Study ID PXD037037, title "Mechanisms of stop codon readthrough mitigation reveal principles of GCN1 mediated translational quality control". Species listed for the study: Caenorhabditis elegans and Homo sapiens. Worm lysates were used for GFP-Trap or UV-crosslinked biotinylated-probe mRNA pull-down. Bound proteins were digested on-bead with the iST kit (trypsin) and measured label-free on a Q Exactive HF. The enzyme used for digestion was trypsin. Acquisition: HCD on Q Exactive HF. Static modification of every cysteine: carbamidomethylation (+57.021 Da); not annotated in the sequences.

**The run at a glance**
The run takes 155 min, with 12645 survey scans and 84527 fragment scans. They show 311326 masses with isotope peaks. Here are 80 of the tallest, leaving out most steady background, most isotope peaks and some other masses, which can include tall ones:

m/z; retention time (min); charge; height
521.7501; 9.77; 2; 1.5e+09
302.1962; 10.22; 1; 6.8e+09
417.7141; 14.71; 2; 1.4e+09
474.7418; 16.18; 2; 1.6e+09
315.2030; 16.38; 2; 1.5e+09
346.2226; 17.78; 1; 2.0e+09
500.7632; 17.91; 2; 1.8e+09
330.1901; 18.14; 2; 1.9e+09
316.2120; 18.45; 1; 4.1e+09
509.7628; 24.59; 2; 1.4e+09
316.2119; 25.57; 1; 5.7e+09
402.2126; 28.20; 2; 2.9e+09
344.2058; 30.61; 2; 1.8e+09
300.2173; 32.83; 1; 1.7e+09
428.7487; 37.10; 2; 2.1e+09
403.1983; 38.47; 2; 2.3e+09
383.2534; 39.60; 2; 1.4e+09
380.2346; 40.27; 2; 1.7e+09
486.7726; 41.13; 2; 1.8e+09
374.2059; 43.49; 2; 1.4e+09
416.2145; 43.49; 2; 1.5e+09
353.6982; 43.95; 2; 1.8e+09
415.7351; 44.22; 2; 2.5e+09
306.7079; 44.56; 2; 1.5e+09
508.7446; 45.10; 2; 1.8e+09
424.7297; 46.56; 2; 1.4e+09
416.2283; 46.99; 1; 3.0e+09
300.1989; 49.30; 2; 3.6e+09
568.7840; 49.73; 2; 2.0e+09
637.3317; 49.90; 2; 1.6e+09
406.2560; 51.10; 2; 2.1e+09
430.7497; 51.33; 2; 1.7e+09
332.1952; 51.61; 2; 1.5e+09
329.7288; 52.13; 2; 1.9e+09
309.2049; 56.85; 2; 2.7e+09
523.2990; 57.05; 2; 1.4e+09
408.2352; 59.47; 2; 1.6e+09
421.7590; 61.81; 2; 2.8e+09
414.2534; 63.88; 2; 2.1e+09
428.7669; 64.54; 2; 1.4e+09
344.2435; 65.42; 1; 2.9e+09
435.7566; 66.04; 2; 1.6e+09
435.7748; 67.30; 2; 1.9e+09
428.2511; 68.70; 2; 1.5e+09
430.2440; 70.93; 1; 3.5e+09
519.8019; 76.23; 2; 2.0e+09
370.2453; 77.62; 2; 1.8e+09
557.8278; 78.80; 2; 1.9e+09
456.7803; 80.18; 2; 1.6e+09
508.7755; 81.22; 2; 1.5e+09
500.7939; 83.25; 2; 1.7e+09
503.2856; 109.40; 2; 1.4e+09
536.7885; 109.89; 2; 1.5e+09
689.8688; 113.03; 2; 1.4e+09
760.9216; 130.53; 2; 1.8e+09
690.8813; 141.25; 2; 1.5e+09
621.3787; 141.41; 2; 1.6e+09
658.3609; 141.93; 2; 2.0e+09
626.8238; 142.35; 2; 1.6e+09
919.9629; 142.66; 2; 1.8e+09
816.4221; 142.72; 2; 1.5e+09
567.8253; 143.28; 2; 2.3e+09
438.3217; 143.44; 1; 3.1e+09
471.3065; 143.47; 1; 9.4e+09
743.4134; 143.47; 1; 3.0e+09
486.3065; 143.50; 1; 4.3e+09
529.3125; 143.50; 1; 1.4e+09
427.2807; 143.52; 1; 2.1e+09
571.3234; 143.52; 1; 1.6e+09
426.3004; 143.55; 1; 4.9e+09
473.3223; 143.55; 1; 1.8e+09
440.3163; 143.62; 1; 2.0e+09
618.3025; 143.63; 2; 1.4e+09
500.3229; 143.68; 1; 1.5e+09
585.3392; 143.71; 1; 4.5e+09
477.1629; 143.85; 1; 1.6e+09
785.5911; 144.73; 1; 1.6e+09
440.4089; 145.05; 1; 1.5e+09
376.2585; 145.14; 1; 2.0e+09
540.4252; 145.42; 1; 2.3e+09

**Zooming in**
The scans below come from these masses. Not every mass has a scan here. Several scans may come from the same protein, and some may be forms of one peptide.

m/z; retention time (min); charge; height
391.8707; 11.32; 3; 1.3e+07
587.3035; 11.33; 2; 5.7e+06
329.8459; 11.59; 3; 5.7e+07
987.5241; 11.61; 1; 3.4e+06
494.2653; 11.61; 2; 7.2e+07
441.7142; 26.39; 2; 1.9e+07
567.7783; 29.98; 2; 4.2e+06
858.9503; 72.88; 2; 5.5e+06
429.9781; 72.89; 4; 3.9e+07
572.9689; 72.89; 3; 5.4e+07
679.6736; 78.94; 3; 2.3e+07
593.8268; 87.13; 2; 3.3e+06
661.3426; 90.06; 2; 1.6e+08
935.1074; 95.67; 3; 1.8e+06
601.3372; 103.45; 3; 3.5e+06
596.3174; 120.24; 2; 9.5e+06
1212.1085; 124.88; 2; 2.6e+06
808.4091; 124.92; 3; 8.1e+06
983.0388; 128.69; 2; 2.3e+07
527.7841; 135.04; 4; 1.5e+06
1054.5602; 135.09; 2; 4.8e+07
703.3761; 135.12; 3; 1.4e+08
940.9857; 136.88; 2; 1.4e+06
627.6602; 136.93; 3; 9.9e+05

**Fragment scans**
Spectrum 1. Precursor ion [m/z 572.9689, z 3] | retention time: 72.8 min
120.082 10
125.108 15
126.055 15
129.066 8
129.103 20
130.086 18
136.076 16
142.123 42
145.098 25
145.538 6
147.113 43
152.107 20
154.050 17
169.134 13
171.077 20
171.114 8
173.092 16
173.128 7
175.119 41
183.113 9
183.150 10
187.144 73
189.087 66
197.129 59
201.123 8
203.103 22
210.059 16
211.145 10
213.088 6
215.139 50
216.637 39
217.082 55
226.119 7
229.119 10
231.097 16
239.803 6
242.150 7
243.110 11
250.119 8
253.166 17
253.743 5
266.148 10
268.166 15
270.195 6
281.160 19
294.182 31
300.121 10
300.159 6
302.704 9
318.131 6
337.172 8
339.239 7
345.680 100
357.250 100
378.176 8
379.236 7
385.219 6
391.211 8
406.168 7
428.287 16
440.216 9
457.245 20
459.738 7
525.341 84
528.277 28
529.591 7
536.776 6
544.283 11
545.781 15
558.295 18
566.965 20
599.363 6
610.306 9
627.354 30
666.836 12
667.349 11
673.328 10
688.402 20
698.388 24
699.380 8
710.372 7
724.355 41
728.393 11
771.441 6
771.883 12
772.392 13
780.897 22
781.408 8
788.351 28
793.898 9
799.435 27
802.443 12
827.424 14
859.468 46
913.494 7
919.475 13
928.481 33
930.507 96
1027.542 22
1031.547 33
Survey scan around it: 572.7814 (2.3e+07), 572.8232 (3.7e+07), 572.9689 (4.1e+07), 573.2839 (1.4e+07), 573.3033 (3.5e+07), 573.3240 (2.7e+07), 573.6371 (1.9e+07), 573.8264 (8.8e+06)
Suggested sequence: IRDLETALDEETRR, 99%
From: Paramyosin (unc-15, P10567)
Assigned peaks: 345.680: y5(2+) | 724.355: y12(2+) | 175.119: y1 | 216.637: y3(2+) | 627.354: b5 | 788.351: y6-NH3 | 799.435: b7 | 1027.542: b9 | 566.965: precursor-H2O(3+) | 281.160: y4(2+) | 253.166: b2-NH3 | 545.781: y9(2+) | 772.392: b13(2+) isotope | 771.883: b13(2+) | 666.836: y11(2+) | 728.393: b6 | 544.283: y4-NH3 | 673.328: y5-NH3 | 610.306: y10(2+) | 793.898: y13-NH3(2+) | 337.172: y5-NH3(2+) | 781.408: b7-H2O | 391.211: b7-H2O(2+) | 710.372: b6-H2O | 459.738: y7(2+) | 385.219: b3 | 771.441: a7 | 270.195: b2 | 536.776: y9-H2O(2+)
Apparently also in the isolation window: LTAGNYPAPLK, charge 2, m/z 572.82; its peaks: 147.113: y1 | 215.139: b2 | 357.250: y3 | 428.287: y4 | 525.341: y5 | 688.402: y6 | 802.443: y7 | 859.468: y8 | 930.507: y9 | 1031.547: y10

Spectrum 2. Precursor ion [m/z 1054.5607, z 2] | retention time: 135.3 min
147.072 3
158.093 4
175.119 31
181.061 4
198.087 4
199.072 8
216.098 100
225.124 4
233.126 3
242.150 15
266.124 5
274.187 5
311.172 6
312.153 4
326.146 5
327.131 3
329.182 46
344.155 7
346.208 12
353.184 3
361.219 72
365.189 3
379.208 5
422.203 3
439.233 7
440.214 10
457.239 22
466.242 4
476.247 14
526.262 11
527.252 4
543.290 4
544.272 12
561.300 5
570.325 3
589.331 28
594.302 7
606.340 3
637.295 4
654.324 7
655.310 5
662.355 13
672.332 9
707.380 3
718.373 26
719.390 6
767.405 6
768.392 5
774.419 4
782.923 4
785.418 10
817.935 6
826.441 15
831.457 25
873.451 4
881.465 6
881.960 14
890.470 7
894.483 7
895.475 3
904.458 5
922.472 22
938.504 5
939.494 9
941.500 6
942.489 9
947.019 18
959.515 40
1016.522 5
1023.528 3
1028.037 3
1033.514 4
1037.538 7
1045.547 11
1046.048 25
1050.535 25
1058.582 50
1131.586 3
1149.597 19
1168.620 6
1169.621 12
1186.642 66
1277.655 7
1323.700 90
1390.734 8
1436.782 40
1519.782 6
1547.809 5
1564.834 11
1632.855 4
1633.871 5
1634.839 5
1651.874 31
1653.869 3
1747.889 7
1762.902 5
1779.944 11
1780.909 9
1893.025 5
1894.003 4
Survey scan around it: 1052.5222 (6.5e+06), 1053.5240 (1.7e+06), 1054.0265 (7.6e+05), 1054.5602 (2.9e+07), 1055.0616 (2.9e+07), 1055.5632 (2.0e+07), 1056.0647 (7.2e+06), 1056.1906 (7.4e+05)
Suggested sequence: SQLQSQLHQVQLELDSVR, 99%
From: Paramyosin (unc-15, P10567)
Assigned peaks: 216.098: b2 | 1323.700: y11 | 361.219: y3 | 1186.642: y10 | 1058.582: y9 | 329.182: b3 | 1436.782: y12 | 959.515: y8 | 175.119: y1 | 1651.874: y14 | 589.331: y5 | 718.373: y6 | 1050.535: b9 | 1046.048: precursor-NH3(2+) | 831.457: y7 | 922.472: b8 | 457.239: b4 | 1149.597: b10 | 947.019: y16(2+) | 242.150: int QL | 826.441: y14(2+) | 881.960: y15-NH3(2+) | 476.247: y4 | 662.355: y11(2+) | 1169.621: y10-NH3 | 544.272: b5 | 1779.944: y15 | 1564.834: y13 | 526.262: b5-H2O | 1045.547: precursor-H2O(2+) | 785.418: b7 | 440.214: b4-NH3 | 672.332: b6 | 942.489: y8-NH3 | 199.072: b2-NH3 | 1390.734: b12 | 1277.655: b11 | 894.483: a8 | 654.324: b6-H2O | 344.155: int QSQ | 890.470: y15(2+) | 439.233: b4-H2O | 1747.889: b15 | 941.500: y8-H2O | 311.172: b3-H2O | 817.935: y14-NH3(2+) | 881.465: y15-H2O(2+) | 1168.620: y10-H2O | 767.405: b7-H2O | 1519.782: b13 | 266.124: int HQ | 326.146: int QSQ-H2O | 379.208: int QLH | 768.392: b7-NH3 | 655.310: b6-NH3 | 274.187: y2 | 1633.871: y14-H2O | 1547.809: y13-NH3 | 904.458: b8-H2O | 1634.839: y14-NH3 | 1762.902: y15-NH3 | 938.504: y16-NH3(2+) | 1893.025: y16 | 1033.514: b9-NH3 | 774.419: y13-NH3(2+) | 198.087: b2-H2O | 158.093: y1-NH3 | 312.153: b3-NH3 | 782.923: y13(2+) | 1632.855: b14 | 466.242: int SQLH | 1131.586: b10-H2O

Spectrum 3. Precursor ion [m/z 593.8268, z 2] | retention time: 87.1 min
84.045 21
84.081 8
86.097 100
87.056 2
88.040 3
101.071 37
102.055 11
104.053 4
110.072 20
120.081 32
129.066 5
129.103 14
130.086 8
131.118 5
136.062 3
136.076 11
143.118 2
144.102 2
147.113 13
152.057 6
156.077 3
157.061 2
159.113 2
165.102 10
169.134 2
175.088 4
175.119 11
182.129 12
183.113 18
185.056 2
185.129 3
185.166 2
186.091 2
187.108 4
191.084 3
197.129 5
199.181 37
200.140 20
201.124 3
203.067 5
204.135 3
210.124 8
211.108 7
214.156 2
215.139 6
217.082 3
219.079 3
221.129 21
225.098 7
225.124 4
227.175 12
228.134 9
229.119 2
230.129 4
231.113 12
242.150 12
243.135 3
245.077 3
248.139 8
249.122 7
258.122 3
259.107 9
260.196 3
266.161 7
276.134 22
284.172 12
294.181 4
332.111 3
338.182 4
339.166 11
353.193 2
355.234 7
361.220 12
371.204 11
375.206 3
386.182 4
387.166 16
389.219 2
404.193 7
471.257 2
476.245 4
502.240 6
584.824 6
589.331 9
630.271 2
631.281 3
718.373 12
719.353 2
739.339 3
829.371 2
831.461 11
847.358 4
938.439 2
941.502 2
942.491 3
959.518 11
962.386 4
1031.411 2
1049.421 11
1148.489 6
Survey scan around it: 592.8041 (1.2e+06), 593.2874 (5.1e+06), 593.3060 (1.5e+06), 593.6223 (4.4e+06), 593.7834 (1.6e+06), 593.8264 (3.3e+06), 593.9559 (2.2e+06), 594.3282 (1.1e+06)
Compared with scan 2, the neutral mass is about 921.47 Da lighter. The peaks in common include that scan's y1, y3, y4, y5, y6, y7 and y8. Moved by the same mass: scan 2's b10 to 228.134 (b2 here).
Suggested sequence: QVQLELDSVR, 99%
From: Paramyosin (unc-15, P10567)
Assigned peaks: 86.097: Imm-L/I | 101.071: a1 | 84.045: Imm-E-H2O | 200.140: a2 | 718.373: y6 | 361.220: y3 | 339.166: b3-NH3 | 959.518: y8 | 831.461: y7 | 102.055: Imm-E | 175.119: y1 | 228.134: b2 | 589.331: y5 | 210.124: b2-H2O | 211.108: b2-NH3 | 584.824: precursor-H2O(2+) | 476.245: y4 | 338.182: b3-H2O | 942.491: y8-NH3 | 88.040: Imm-D | 941.502: y8-H2O | 471.257: y8-H2O(2+)

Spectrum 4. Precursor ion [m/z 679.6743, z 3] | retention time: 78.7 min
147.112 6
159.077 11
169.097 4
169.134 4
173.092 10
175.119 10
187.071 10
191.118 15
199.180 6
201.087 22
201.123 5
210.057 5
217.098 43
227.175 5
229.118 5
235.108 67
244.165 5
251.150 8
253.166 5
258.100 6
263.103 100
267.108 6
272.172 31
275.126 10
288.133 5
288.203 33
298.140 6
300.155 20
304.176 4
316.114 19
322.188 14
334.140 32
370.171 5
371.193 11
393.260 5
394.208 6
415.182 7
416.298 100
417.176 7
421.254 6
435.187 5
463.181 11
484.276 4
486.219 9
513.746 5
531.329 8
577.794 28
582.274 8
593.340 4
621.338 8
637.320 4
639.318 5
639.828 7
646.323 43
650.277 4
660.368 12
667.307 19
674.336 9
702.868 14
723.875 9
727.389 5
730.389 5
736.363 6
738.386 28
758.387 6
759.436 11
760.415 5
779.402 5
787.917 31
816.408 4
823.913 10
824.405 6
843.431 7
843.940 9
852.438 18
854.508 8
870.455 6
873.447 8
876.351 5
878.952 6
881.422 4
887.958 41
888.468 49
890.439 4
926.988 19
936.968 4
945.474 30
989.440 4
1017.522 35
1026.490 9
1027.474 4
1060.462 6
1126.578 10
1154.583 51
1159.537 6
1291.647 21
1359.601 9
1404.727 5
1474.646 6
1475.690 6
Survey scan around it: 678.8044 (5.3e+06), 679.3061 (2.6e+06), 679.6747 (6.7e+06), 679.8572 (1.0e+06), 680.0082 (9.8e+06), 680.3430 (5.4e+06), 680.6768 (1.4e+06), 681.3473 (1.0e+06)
Suggested sequence: FDAEVALHHEEVEDLRK, 99%
From: Paramyosin (unc-15, P10567)
Assigned peaks: 263.103: b2 | 416.298: y3 | 235.108: a2 | 1154.583: y9 | 888.468: y7 | 646.323: y10(2+) | 887.958: y15(2+) | 1017.522: y8 | 334.140: b3 | 787.917: y13(2+) | 945.474: y16(2+) | 738.386: y12(2+) | 577.794: y9(2+) | 201.087: int AE | 1291.647: y10 | 300.155: int AEV | 316.114: int DAE | 852.438: y14(2+) | 322.188: int ALH | 702.868: y11(2+) | 660.368: y5 | 463.181: b4 | 371.193: int AEVA | 759.436: y6 | 159.077: int DA-CO | 173.092: int AE-CO | 187.071: int DA | 275.126: int HH | 843.940: y14-H2O(2+) isotope | 251.150: int LH | 531.329: y4 | 415.182: int DAEV | 843.431: y14-H2O(2+) | 267.108: int HE | 878.952: y15-H2O(2+) | 421.254: int VALH | 147.112: y1 | 201.123: int EV-CO | 435.187: a4 | 1404.727: y11 | 229.118: int EV | 779.402: y13-NH3(2+) | 637.320: y10-H2O(2+) | 936.968: y16-NH3(2+)

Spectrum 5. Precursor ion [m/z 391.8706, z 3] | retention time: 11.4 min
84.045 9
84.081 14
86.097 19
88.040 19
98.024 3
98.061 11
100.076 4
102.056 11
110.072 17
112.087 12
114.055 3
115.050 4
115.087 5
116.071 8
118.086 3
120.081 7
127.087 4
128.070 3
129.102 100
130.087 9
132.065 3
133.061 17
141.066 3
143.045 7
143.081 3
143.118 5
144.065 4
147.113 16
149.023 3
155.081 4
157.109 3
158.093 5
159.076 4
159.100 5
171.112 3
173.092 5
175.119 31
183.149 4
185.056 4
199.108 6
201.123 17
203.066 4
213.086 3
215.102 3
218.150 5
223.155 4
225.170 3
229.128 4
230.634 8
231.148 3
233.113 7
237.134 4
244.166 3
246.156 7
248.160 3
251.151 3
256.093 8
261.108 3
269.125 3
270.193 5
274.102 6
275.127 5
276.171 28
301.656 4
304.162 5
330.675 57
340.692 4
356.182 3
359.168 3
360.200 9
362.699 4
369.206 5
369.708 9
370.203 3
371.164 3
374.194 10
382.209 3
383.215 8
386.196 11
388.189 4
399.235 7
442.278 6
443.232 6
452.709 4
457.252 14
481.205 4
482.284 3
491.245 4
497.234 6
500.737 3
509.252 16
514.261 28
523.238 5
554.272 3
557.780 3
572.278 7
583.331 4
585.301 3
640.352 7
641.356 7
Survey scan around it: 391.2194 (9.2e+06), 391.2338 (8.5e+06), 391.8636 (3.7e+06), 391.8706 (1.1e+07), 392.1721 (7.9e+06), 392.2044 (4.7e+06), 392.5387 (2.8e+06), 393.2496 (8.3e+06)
Suggested sequence: RLEDAERER, 99%
From: Paramyosin (unc-15, P10567)
Assigned peaks: 330.675: y5(2+) | 175.119: y1 | 514.261: b4 | 86.097: Imm-L/I | 88.040: Imm-D | 509.252: y8(2+) | 112.087: Imm-R-NH3 | 102.056: Imm-E | 386.196: precursor-NH3(3+) | 84.045: Imm-E-H2O | 230.634: y3(2+) | 399.235: b3 | 572.278: y4-NH3 | 497.234: b4-NH3 | 443.232: y3-NH3 | 304.162: y2 | 158.093: y1-NH3 | 270.193: b2 | 388.189: y6(2+) | 491.245: b8-H2O(2+) | 127.087: b2-NH3(2+) | 452.709: y7(2+) | 585.301: b5 | 500.737: y8-NH3(2+) | 157.109: y1-H2O | 382.209: b3-NH3

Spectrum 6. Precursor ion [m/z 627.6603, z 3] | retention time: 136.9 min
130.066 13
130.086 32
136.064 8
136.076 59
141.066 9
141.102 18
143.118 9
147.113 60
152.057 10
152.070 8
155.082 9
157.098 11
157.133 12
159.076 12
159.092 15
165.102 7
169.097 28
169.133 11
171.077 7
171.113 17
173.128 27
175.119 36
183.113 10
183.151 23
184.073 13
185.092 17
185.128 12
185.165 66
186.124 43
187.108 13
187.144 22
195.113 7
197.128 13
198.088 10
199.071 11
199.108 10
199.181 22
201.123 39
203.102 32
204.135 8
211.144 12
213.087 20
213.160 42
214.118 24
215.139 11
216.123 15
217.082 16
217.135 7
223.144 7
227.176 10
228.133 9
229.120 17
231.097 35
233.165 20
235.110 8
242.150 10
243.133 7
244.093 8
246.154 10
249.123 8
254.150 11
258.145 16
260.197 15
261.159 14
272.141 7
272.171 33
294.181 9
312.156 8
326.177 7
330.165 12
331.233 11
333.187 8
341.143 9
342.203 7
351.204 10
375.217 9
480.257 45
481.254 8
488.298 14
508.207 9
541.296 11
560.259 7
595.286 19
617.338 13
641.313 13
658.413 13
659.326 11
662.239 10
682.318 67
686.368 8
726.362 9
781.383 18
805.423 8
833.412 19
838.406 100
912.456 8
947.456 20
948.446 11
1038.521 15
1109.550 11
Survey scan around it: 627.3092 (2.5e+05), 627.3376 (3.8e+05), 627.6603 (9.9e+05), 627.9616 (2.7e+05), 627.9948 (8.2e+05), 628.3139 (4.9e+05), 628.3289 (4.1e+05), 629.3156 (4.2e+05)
Suggested sequence: LVETSEIASIGVSDFSAR, 99%
From: GCS light chain (gclm-1, A9CZN9)
Assigned peaks: 838.406: y8 | 682.318: y6 | 185.165: a2 | 480.257: y4 | 213.160: b2 | 175.119: y1 | 595.286: y5 | 781.383: y7 | 258.145: int SIG | 1038.521: y10 | 641.313: b6-H2O | 330.165: int VET | 1109.550: y11 | 659.326: b6 | 246.154: y2 | 312.156: int VET-H2O | 333.187: y3 | 342.203: b3

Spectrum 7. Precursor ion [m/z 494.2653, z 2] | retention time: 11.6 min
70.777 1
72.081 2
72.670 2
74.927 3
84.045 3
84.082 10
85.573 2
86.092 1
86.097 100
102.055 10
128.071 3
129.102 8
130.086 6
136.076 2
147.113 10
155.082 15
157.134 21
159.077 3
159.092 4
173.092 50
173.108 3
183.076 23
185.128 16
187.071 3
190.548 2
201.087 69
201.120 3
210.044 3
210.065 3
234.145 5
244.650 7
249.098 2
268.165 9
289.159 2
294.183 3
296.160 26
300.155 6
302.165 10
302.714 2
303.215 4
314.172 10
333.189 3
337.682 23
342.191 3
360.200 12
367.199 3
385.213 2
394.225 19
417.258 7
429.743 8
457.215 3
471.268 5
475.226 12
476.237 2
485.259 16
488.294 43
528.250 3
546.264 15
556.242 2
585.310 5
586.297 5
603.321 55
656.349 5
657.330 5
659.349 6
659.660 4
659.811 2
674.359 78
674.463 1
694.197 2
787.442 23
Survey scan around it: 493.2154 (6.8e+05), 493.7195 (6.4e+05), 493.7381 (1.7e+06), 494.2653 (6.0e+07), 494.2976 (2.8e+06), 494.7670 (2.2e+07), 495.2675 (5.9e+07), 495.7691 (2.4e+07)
Suggested sequence: EALADANRK, 99%
From: Paramyosin (unc-15, P10567)
Assigned peaks: 86.097: Imm-L/I | 674.359: y6 | 201.087: b2 | 603.321: y5 | 173.092: a2 | 488.294: y4 | 296.160: b3-H2O | 183.076: b2-H2O | 337.682: y6(2+) | 787.442: y7 | 157.134: int AL-CO | 394.225: y7(2+) | 185.128: int AL | 485.259: precursor-H2O(2+) | 314.172: b3 | 302.165: y5(2+) | 102.055: a1 | 147.113: y1 | 84.082: Imm-K-NH3 | 129.102: y1-H2O | 429.743: y8(2+) | 417.258: y3 | 244.650: y4(2+) | 300.155: int LAD | 130.086: y1-NH3 | 657.330: y6-NH3 | 656.349: y6-H2O | 471.268: y4-NH3 | 586.297: y5-NH3 | 585.310: y5-H2O | 303.215: y2 | 159.077: int AD-CO | 187.071: int AD | 367.199: b4-H2O | 342.191: int ANR | 457.215: int DANR | 84.045: Imm-E-H2O

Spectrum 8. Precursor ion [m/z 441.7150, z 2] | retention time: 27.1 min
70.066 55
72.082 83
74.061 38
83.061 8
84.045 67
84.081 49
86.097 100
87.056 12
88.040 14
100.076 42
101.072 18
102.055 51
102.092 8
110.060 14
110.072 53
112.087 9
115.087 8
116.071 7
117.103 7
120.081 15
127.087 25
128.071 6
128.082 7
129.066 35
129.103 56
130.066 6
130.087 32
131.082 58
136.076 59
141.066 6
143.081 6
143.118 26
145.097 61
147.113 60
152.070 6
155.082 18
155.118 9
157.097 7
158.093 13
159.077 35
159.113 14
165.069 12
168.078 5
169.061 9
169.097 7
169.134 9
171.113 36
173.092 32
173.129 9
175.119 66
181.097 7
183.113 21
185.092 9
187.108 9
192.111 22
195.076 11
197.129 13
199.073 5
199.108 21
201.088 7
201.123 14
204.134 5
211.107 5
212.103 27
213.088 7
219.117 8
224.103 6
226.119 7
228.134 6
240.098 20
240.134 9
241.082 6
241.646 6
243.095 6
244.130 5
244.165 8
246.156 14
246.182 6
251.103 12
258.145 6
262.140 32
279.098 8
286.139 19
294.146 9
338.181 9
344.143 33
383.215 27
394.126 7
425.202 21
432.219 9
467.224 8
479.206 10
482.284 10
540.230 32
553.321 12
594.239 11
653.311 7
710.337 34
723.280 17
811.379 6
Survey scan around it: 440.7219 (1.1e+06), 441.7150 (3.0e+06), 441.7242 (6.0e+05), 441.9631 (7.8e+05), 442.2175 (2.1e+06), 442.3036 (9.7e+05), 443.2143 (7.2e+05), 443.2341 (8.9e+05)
Suggested sequence: ATGIDYDK, 99%
From: Tryptophan--tRNA ligase, cytoplasmic (wars-1, G5EDY2)
Assigned peaks: 86.097: Imm-L/I | 145.097: a2 | 147.113: y1 | 136.076: Imm-Y | 129.103: y1-H2O | 84.081: Imm-K-NH3 | 74.061: Imm-T | 710.337: y6 | 540.230: y4 | 173.092: b2 | 130.087: y1-NH3 | 262.140: y2 | 212.103: b3-H2O | 425.202: y3 | 286.139: int GID | 155.082: b2-H2O | 88.040: Imm-D | 653.311: y5 | 394.126: int DYD | 811.379: y7 | 244.130: y2-H2O

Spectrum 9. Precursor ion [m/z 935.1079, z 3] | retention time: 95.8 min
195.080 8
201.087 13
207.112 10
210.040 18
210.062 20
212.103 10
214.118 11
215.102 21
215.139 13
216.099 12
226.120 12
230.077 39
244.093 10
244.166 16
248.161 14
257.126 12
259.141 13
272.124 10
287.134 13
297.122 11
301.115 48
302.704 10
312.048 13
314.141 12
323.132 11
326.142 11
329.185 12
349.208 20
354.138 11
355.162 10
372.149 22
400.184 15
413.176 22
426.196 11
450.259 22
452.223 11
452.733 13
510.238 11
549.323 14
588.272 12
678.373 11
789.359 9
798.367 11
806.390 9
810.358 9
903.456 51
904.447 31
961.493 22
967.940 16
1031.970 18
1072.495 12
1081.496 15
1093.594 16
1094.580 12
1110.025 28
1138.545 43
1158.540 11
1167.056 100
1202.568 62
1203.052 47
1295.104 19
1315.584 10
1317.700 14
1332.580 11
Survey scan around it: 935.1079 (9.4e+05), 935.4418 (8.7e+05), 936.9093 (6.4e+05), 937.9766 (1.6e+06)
Suggested sequence: VN[Deamidated]GGAAGGGVQEDEEDRVTPWEVTTTK, 95%
From: Tryptophan--tRNA ligase, cytoplasmic (wars-1, G5EDY2)
Assigned peaks: 1167.056: y21(2+) | 1202.568: y22(2+) | 301.115: int N[Deamidated]GGA | 1138.545: y20(2+) | 230.077: int N[Deamidated]GG | 1110.025: y19(2+) | 450.259: y4 | 961.493: y8 | 215.102: b2 | 349.208: y3 | 1295.104: y25(2+) | 1031.970: y17(2+) | 967.940: y16(2+) | 400.184: b5 | 1081.496: y18(2+) | 549.323: y5 | 1317.700: y11 | 248.161: y2 | 257.126: int GGAA | 1072.495: y18-H2O(2+) | 1158.540: y21-NH3(2+) | 214.118: int GGV | 678.373: y6 | 510.238: b7-H2O | 272.124: b3

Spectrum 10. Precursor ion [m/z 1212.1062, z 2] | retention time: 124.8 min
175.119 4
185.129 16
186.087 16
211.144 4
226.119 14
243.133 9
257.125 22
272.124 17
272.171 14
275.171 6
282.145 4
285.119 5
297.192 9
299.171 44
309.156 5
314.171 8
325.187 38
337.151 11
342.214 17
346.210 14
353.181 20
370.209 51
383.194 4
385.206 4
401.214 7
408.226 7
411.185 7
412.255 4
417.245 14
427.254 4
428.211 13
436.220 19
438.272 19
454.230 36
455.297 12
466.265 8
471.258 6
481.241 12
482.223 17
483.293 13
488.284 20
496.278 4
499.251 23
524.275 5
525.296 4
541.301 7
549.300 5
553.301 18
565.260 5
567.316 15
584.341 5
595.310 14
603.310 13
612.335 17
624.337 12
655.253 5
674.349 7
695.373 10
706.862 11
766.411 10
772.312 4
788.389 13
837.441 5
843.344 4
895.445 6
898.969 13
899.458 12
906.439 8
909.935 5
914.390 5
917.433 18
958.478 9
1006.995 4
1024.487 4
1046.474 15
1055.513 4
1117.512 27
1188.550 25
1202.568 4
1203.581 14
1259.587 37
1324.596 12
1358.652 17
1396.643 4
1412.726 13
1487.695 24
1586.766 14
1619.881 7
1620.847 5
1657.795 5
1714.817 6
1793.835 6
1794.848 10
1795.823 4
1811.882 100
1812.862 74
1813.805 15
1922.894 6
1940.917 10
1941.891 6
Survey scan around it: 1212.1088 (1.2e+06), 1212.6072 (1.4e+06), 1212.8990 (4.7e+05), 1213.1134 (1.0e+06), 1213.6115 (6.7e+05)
Suggested sequence: LANALEPGAVEVAAAEENADAAAQK, 99%
From: Calponin homology domain-containing protein (chdp-1, P91027)
Assigned peaks: 1811.882: y19 | 370.209: b4 | 299.171: b3 | 325.187: int PGAV | 1259.587: y13 | 454.230: int PGAVE | 1117.512: y11 | 1188.550: y12 | 1487.695: y15 | 257.125: int ANA | 353.181: b4-NH3 | 488.284: y5 | 553.301: int PGAVEV | 917.433: y9 | 612.335: b6 | 1358.652: y14 | 272.124: int AAE | 342.214: a4 | 185.129: b2 | 186.087: int AN | 1046.474: y10 | 346.210: y3 | 417.245: y4 | 595.310: b6-NH3 | 1586.766: y16 | 226.119: int PGA | 483.293: b5 | 788.389: y8 | 428.211: int NALE | 603.310: y6 | 455.297: a5 | 1940.917: y20 | 1794.848: y19-NH3 | 766.411: b8 | 243.133: int LE | 314.171: int ALE | 906.439: y19(2+) | 466.265: b5-NH3 | 674.349: y7 | 1714.817: y18 | 1922.894: y20-H2O | 471.258: y5-NH3 | 275.171: y2 | 837.441: b9 | 1657.795: y17 | 584.341: a6 | 282.145: b3-NH3

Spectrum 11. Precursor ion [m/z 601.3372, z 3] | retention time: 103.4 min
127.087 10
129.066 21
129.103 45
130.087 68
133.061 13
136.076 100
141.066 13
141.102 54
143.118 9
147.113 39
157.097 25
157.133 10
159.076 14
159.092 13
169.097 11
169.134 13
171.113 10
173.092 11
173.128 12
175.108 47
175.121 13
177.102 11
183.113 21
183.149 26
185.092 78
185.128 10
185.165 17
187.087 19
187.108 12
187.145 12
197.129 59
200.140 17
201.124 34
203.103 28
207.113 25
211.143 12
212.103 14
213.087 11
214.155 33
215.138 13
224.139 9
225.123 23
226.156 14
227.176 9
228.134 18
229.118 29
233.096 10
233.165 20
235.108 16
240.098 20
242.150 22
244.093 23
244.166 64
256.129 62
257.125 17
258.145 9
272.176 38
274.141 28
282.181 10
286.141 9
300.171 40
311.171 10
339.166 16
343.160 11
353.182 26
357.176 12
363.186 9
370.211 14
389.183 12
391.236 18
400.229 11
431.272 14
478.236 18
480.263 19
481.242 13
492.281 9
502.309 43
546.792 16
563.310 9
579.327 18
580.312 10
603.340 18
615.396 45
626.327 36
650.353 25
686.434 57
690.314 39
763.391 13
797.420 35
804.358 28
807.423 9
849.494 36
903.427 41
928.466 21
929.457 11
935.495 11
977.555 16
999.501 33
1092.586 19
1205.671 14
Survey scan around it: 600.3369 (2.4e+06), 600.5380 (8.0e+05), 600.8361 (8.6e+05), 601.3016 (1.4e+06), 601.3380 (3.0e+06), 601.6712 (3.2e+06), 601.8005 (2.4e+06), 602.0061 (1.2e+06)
Suggested sequence: QLQQVLDQYALAQRK, 99%
From: Paramyosin (unc-15, P10567)
Assigned peaks: 136.076: Imm-Y | 130.087: y1-NH3 | 686.434: y6 | 129.103: y1-H2O | 615.396: y5 | 502.309: y4 | 147.113: y1 | 849.494: y7 | 214.155: a2 | 353.182: b3-NH3 | 225.123: b2-NH3 | 242.150: b2 | 1092.586: y9 | 480.263: b4-H2O | 579.327: b5-H2O | 603.340: y10(2+) | 546.792: y9(2+) | 977.555: y8 | 431.272: y3 | 1205.671: y10 | 370.211: b3 | 481.242: b4-NH3 | 357.176: int LDQ | 935.495: b8-H2O | 580.312: b5-NH3 | 224.139: b2-H2O | 807.423: b7-H2O
Apparently also in the isolation window: TTAMFSATFPK, charge 2, m/z 601.30; its peaks: 203.103: b2 | 244.166: y2 | 274.141: b3 | 391.236: y3 | 492.281: y4 | 650.353: y6 | 797.420: y7 | 928.466: y8 | 999.501: y9

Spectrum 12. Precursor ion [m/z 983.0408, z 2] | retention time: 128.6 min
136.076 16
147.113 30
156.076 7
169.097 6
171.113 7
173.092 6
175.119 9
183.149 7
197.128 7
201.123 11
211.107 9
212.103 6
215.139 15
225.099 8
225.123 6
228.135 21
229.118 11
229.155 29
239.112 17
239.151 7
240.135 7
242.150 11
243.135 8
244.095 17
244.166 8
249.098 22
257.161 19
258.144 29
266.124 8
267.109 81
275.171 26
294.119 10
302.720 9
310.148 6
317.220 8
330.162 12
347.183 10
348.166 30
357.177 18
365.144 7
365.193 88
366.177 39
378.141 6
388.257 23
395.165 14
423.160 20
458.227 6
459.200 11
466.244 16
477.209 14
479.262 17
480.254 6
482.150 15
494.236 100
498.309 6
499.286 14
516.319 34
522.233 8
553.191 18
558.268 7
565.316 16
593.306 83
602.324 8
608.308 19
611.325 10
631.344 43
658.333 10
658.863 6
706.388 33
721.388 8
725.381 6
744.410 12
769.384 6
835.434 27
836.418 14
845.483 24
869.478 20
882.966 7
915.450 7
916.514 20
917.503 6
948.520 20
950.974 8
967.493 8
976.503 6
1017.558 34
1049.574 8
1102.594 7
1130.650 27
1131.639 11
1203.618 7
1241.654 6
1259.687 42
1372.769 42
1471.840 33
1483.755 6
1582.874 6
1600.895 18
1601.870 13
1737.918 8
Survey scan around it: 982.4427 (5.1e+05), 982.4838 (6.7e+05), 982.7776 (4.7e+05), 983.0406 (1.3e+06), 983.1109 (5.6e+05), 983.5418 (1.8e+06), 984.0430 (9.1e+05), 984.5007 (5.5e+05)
Suggested sequence: VQHEVIELTATIDQLQK, 99%
From: Paramyosin (unc-15, P10567)
Assigned peaks: 494.236: b4 | 365.193: b3 | 593.306: b5 | 267.109: int HE | 631.344: y5 | 1259.687: y11 | 1372.769: y12 | 366.177: int HEV | 1017.558: y9 | 516.319: y4 | 706.388: b6 | 1471.840: y13 | 348.166: b3-NH3 | 147.113: y1 | 258.144: y2-NH3 | 1130.650: y10 | 835.434: b7 | 275.171: y2 | 845.483: y7 | 388.257: y3 | 249.098: int HE-H2O | 228.135: b2 | 948.520: b8 | 869.478: y15(2+) | 916.514: y8 | 257.161: y2-H2O | 1600.895: y14 | 357.177: int IDQ | 244.095: int DQ | 479.262: int HEVI | 239.112: int HE-CO | 466.244: b8-NH3(2+) | 215.139: int LT | 477.209: b4-NH3 | 499.286: y4-NH3 | 201.123: int EV-CO | 229.118: int EV | 242.150: int QL | 347.183: b3-H2O | 611.325: b11(2+) | 211.107: b2-NH3 | 266.124: int QH | 602.324: b11-H2O(2+) | 1737.918: y15 | 1049.574: b9 | 243.135: int IE | 1203.618: b11-H2O | 197.128: int LT-H2O | 1102.594: b10-H2O | 225.123: int IE-H2O | 725.381: b13(2+) | 173.092: int TA | 458.227: int TIDQ | 1582.874: y14-H2O | 658.863: b12-H2O(2+)

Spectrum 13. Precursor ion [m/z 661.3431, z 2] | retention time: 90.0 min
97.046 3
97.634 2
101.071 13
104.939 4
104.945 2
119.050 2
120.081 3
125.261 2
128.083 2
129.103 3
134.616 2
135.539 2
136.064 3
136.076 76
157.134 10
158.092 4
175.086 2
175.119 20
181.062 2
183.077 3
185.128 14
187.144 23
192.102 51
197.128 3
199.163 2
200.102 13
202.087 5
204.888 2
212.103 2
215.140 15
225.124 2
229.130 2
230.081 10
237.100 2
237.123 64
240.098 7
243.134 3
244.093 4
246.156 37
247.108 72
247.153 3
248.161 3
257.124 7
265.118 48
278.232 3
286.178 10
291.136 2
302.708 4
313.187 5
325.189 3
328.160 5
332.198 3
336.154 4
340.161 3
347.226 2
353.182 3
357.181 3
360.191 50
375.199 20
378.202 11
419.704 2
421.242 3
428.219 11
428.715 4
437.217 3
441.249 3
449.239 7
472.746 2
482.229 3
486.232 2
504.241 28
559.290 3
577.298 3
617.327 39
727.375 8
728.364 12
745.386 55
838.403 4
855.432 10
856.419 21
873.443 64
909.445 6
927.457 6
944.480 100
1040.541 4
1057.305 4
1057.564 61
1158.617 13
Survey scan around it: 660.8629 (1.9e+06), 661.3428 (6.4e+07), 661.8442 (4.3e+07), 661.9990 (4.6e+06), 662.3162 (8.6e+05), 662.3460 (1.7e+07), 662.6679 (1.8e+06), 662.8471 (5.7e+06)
Suggested sequence: YTLAQQLEEAR, 99%
From: Paramyosin (unc-15, P10567)
Assigned peaks: 944.480: y8 | 136.076: Imm-Y | 247.108: b2-H2O | 237.123: a2 | 873.443: y7 | 1057.564: y9 | 745.386: y6 | 360.191: b3-H2O | 265.118: b2 | 617.327: y5 | 246.156: y2 | 504.241: y4 | 187.144: int TL-CO | 856.419: y7-NH3 | 375.199: y3 | 175.119: y1 | 215.140: int TL | 185.128: int LA | 101.071: Imm-Q | 200.102: int AQ | 1158.617: y10 | 728.364: y6-NH3 | 428.219: y7-H2O(2+) | 378.202: b3 | 157.134: int LA-CO | 855.432: y7-H2O | 286.178: int TLA | 727.375: y6-H2O | 449.239: b4 | 257.124: int QQ | 927.457: y8-NH3 | 313.187: int LAQ | 328.160: int AQQ | 1040.541: y9-NH3 | 428.715: y7-NH3(2+) | 158.092: y1-NH3 | 197.128: int TL-H2O | 243.134: int LE | 441.249: int LAQQ | 559.290: b5-H2O | 421.242: a4 | 577.298: b5 | 229.130: y2-NH3 | 472.746: y8(2+) | 225.124: int LE-H2O | 486.232: y4-H2O

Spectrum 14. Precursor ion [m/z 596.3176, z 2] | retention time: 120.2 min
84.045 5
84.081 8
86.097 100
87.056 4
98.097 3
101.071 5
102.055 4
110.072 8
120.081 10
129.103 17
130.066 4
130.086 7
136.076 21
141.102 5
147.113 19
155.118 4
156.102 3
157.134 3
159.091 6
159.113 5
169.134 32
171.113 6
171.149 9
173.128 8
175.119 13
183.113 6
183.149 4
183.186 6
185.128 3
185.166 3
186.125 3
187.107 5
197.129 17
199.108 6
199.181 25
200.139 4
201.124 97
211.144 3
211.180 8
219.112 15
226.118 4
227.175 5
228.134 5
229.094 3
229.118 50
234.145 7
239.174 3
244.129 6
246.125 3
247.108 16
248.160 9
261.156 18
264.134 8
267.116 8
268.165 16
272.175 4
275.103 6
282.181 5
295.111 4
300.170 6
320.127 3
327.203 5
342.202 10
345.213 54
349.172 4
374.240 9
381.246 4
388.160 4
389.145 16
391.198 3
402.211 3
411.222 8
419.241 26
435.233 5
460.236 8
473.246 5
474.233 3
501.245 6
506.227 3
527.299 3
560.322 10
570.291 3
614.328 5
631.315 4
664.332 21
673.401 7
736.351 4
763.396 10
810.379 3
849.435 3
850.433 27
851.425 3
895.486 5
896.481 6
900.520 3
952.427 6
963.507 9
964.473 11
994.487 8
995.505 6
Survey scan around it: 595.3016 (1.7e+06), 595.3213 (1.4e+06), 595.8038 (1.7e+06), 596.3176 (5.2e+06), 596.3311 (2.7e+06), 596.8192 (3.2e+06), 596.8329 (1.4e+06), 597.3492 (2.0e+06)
Suggested sequence: DIISVGFDPTK, 99%
From: Tryptophan--tRNA ligase, cytoplasmic (wars-1, G5EDY2)
Assigned peaks: 86.097: Imm-L/I | 201.124: a2 | 345.213: y3 | 229.118: b2 | 850.433: y8 | 199.181: int II-CO | 664.332: y6 | 147.113: y1 | 129.103: y1-H2O | 342.202: b3 | 120.081: Imm-F | 763.396: y7 | 248.160: y2 | 963.507: y9 | 84.081: Imm-K-NH3 | 460.236: y4 | 411.222: b4-H2O | 130.086: y1-NH3 | 244.129: int SVG | 199.108: int PT | 171.113: int PT-CO | 227.175: int II | 159.113: int SV-CO | 327.203: y3-H2O | 187.107: int SV | 226.118: int SVG-H2O | 391.198: int SVGF | 320.127: int GFD

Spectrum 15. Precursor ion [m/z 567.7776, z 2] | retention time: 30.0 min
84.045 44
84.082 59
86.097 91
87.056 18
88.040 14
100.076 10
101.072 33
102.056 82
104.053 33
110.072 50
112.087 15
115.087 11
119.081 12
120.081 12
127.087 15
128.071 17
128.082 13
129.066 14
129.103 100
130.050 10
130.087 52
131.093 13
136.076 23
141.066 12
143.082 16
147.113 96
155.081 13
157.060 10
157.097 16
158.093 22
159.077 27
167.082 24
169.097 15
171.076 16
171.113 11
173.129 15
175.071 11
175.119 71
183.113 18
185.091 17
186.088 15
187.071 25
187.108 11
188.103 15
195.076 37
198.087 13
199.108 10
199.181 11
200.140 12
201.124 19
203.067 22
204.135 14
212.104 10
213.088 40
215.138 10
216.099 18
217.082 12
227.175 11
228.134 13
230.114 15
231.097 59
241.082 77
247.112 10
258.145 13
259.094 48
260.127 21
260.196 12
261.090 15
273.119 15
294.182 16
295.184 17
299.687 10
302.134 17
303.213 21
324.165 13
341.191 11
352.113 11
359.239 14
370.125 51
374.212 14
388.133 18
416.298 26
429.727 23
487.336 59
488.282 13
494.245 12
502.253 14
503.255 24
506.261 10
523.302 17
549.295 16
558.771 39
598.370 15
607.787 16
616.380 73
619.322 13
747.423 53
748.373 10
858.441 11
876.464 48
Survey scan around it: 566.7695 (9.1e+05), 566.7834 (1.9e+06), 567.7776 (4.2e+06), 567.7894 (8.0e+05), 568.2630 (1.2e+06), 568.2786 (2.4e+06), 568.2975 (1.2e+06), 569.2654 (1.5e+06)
Suggested sequence: EEEMEALRK, 99%
From: Paramyosin (unc-15, P10567)
Assigned peaks: 129.103: y1-H2O | 147.113: y1 | 86.097: Imm-L/I | 102.056: a1 | 241.082: b2-H2O | 616.380: y5 | 487.336: y4 | 84.082: Imm-K-NH3 | 231.097: a2 | 747.423: y6 | 130.087: y1-NH3 | 370.125: b3-H2O | 259.094: b2 | 876.464: y7 | 84.045: Imm-E-H2O | 558.771: precursor-H2O(2+) | 104.053: Imm-M | 416.298: y3 | 503.255: y8(2+) | 429.727: y7-H2O(2+) | 303.213: y2 | 388.133: b3 | 261.090: int EM | 598.370: y5-H2O | 112.087: Imm-R-NH3 | 374.212: y6(2+) | 494.245: y8-H2O(2+) | 858.441: y7-H2O | 299.687: y5-H2O(2+)

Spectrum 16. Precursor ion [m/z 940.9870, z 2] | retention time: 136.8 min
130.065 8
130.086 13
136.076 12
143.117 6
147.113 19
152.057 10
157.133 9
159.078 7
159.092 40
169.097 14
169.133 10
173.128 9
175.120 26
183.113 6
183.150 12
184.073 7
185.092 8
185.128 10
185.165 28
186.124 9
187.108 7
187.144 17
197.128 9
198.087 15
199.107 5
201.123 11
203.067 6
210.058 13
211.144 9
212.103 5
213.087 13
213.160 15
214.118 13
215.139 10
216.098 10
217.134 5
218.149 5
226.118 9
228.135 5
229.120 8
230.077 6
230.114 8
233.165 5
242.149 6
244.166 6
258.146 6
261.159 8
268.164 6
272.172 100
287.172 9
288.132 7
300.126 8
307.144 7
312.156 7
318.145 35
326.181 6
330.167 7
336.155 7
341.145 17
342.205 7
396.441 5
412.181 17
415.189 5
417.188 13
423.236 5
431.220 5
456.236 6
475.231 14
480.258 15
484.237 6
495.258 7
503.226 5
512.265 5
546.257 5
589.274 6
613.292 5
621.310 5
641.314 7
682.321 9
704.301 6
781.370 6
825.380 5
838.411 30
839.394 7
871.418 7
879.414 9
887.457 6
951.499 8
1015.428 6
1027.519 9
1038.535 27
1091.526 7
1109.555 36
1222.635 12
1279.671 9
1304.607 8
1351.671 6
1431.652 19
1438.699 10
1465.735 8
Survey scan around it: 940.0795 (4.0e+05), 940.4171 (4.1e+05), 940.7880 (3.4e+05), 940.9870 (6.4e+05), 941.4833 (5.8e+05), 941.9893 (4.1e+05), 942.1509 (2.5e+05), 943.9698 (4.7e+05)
Same neutral mass as scan 6, at another charge and at about the same time. Shared peaks include scan 6's b3, y1, y4, y6, y7, y8, y10 and y11.
Suggested sequence: LVETSEIASIGVSDFSAR, 99%
From: GCS light chain (gclm-1, A9CZN9)
Assigned peaks: 1109.555: y11 | 838.411: y8 | 185.165: a2 | 1038.535: y10 | 175.120: y1 | 480.258: y4 | 213.160: b2 | 1222.635: y12 | 1438.699: y14 | 682.321: y6 | 951.499: y9 | 312.156: int VET-H2O | 342.205: b3 | 330.167: int VET | 641.314: b6-H2O | 258.146: int SIG | 1351.671: y13 | 781.370: y7 | 512.265: b5-H2O

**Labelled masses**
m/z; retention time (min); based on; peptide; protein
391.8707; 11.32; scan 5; RLEDAERER; unc-15
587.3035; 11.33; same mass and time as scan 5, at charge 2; RLEDAERER; unc-15
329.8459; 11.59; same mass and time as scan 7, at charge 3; EALADANRK; unc-15
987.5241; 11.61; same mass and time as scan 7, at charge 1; EALADANRK; unc-15
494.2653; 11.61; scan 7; EALADANRK; unc-15
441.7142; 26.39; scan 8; ATGIDYDK; wars-1
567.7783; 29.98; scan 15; EEEMEALRK; unc-15
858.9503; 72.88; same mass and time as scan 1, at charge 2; IRDLETALDEETRR; unc-15
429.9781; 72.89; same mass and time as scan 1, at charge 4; IRDLETALDEETRR; unc-15
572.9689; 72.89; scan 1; IRDLETALDEETRR; unc-15
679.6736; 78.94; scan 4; FDAEVALHHEEVEDLRK; unc-15
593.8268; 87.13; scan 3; QVQLELDSVR; unc-15
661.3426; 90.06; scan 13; YTLAQQLEEAR; unc-15
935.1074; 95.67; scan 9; VN[Deamidated]GGAAGGGVQEDEEDRVTPWEVTTTK; wars-1
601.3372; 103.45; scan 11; QLQQVLDQYALAQRK; unc-15
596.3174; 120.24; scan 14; DIISVGFDPTK; wars-1
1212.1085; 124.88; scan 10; LANALEPGAVEVAAAEENADAAAQK; chdp-1
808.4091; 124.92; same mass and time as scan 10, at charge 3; LANALEPGAVEVAAAEENADAAAQK; chdp-1
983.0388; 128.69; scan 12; VQHEVIELTATIDQLQK; unc-15
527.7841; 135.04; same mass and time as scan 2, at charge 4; SQLQSQLHQVQLELDSVR; unc-15
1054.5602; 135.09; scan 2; SQLQSQLHQVQLELDSVR; unc-15
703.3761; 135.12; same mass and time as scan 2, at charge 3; SQLQSQLHQVQLELDSVR; unc-15
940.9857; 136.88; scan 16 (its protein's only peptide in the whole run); LVETSEIASIGVSDFSAR; gclm-1 (rests on one peptide)
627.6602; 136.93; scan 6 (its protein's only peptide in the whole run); LVETSEIASIGVSDFSAR; gclm-1 (rests on one peptide)

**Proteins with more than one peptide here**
- Scans 1, 2, 3, 4, 5, 7, 11, 12, 13 and 15: 10 peptides of Paramyosin (unc-15, P10567). These scans cover residues 151-167, 233-243, 245-271, 302-318, 441-449, 507-515, 591-605 and 747-760 of its 872 residues.
- Scans 8, 9 and 14: 3 peptides of Tryptophan--tRNA ligase, cytoplasmic (wars-1, G5EDY2). These scans cover residues 17-51 and 170-180 of its 417 residues.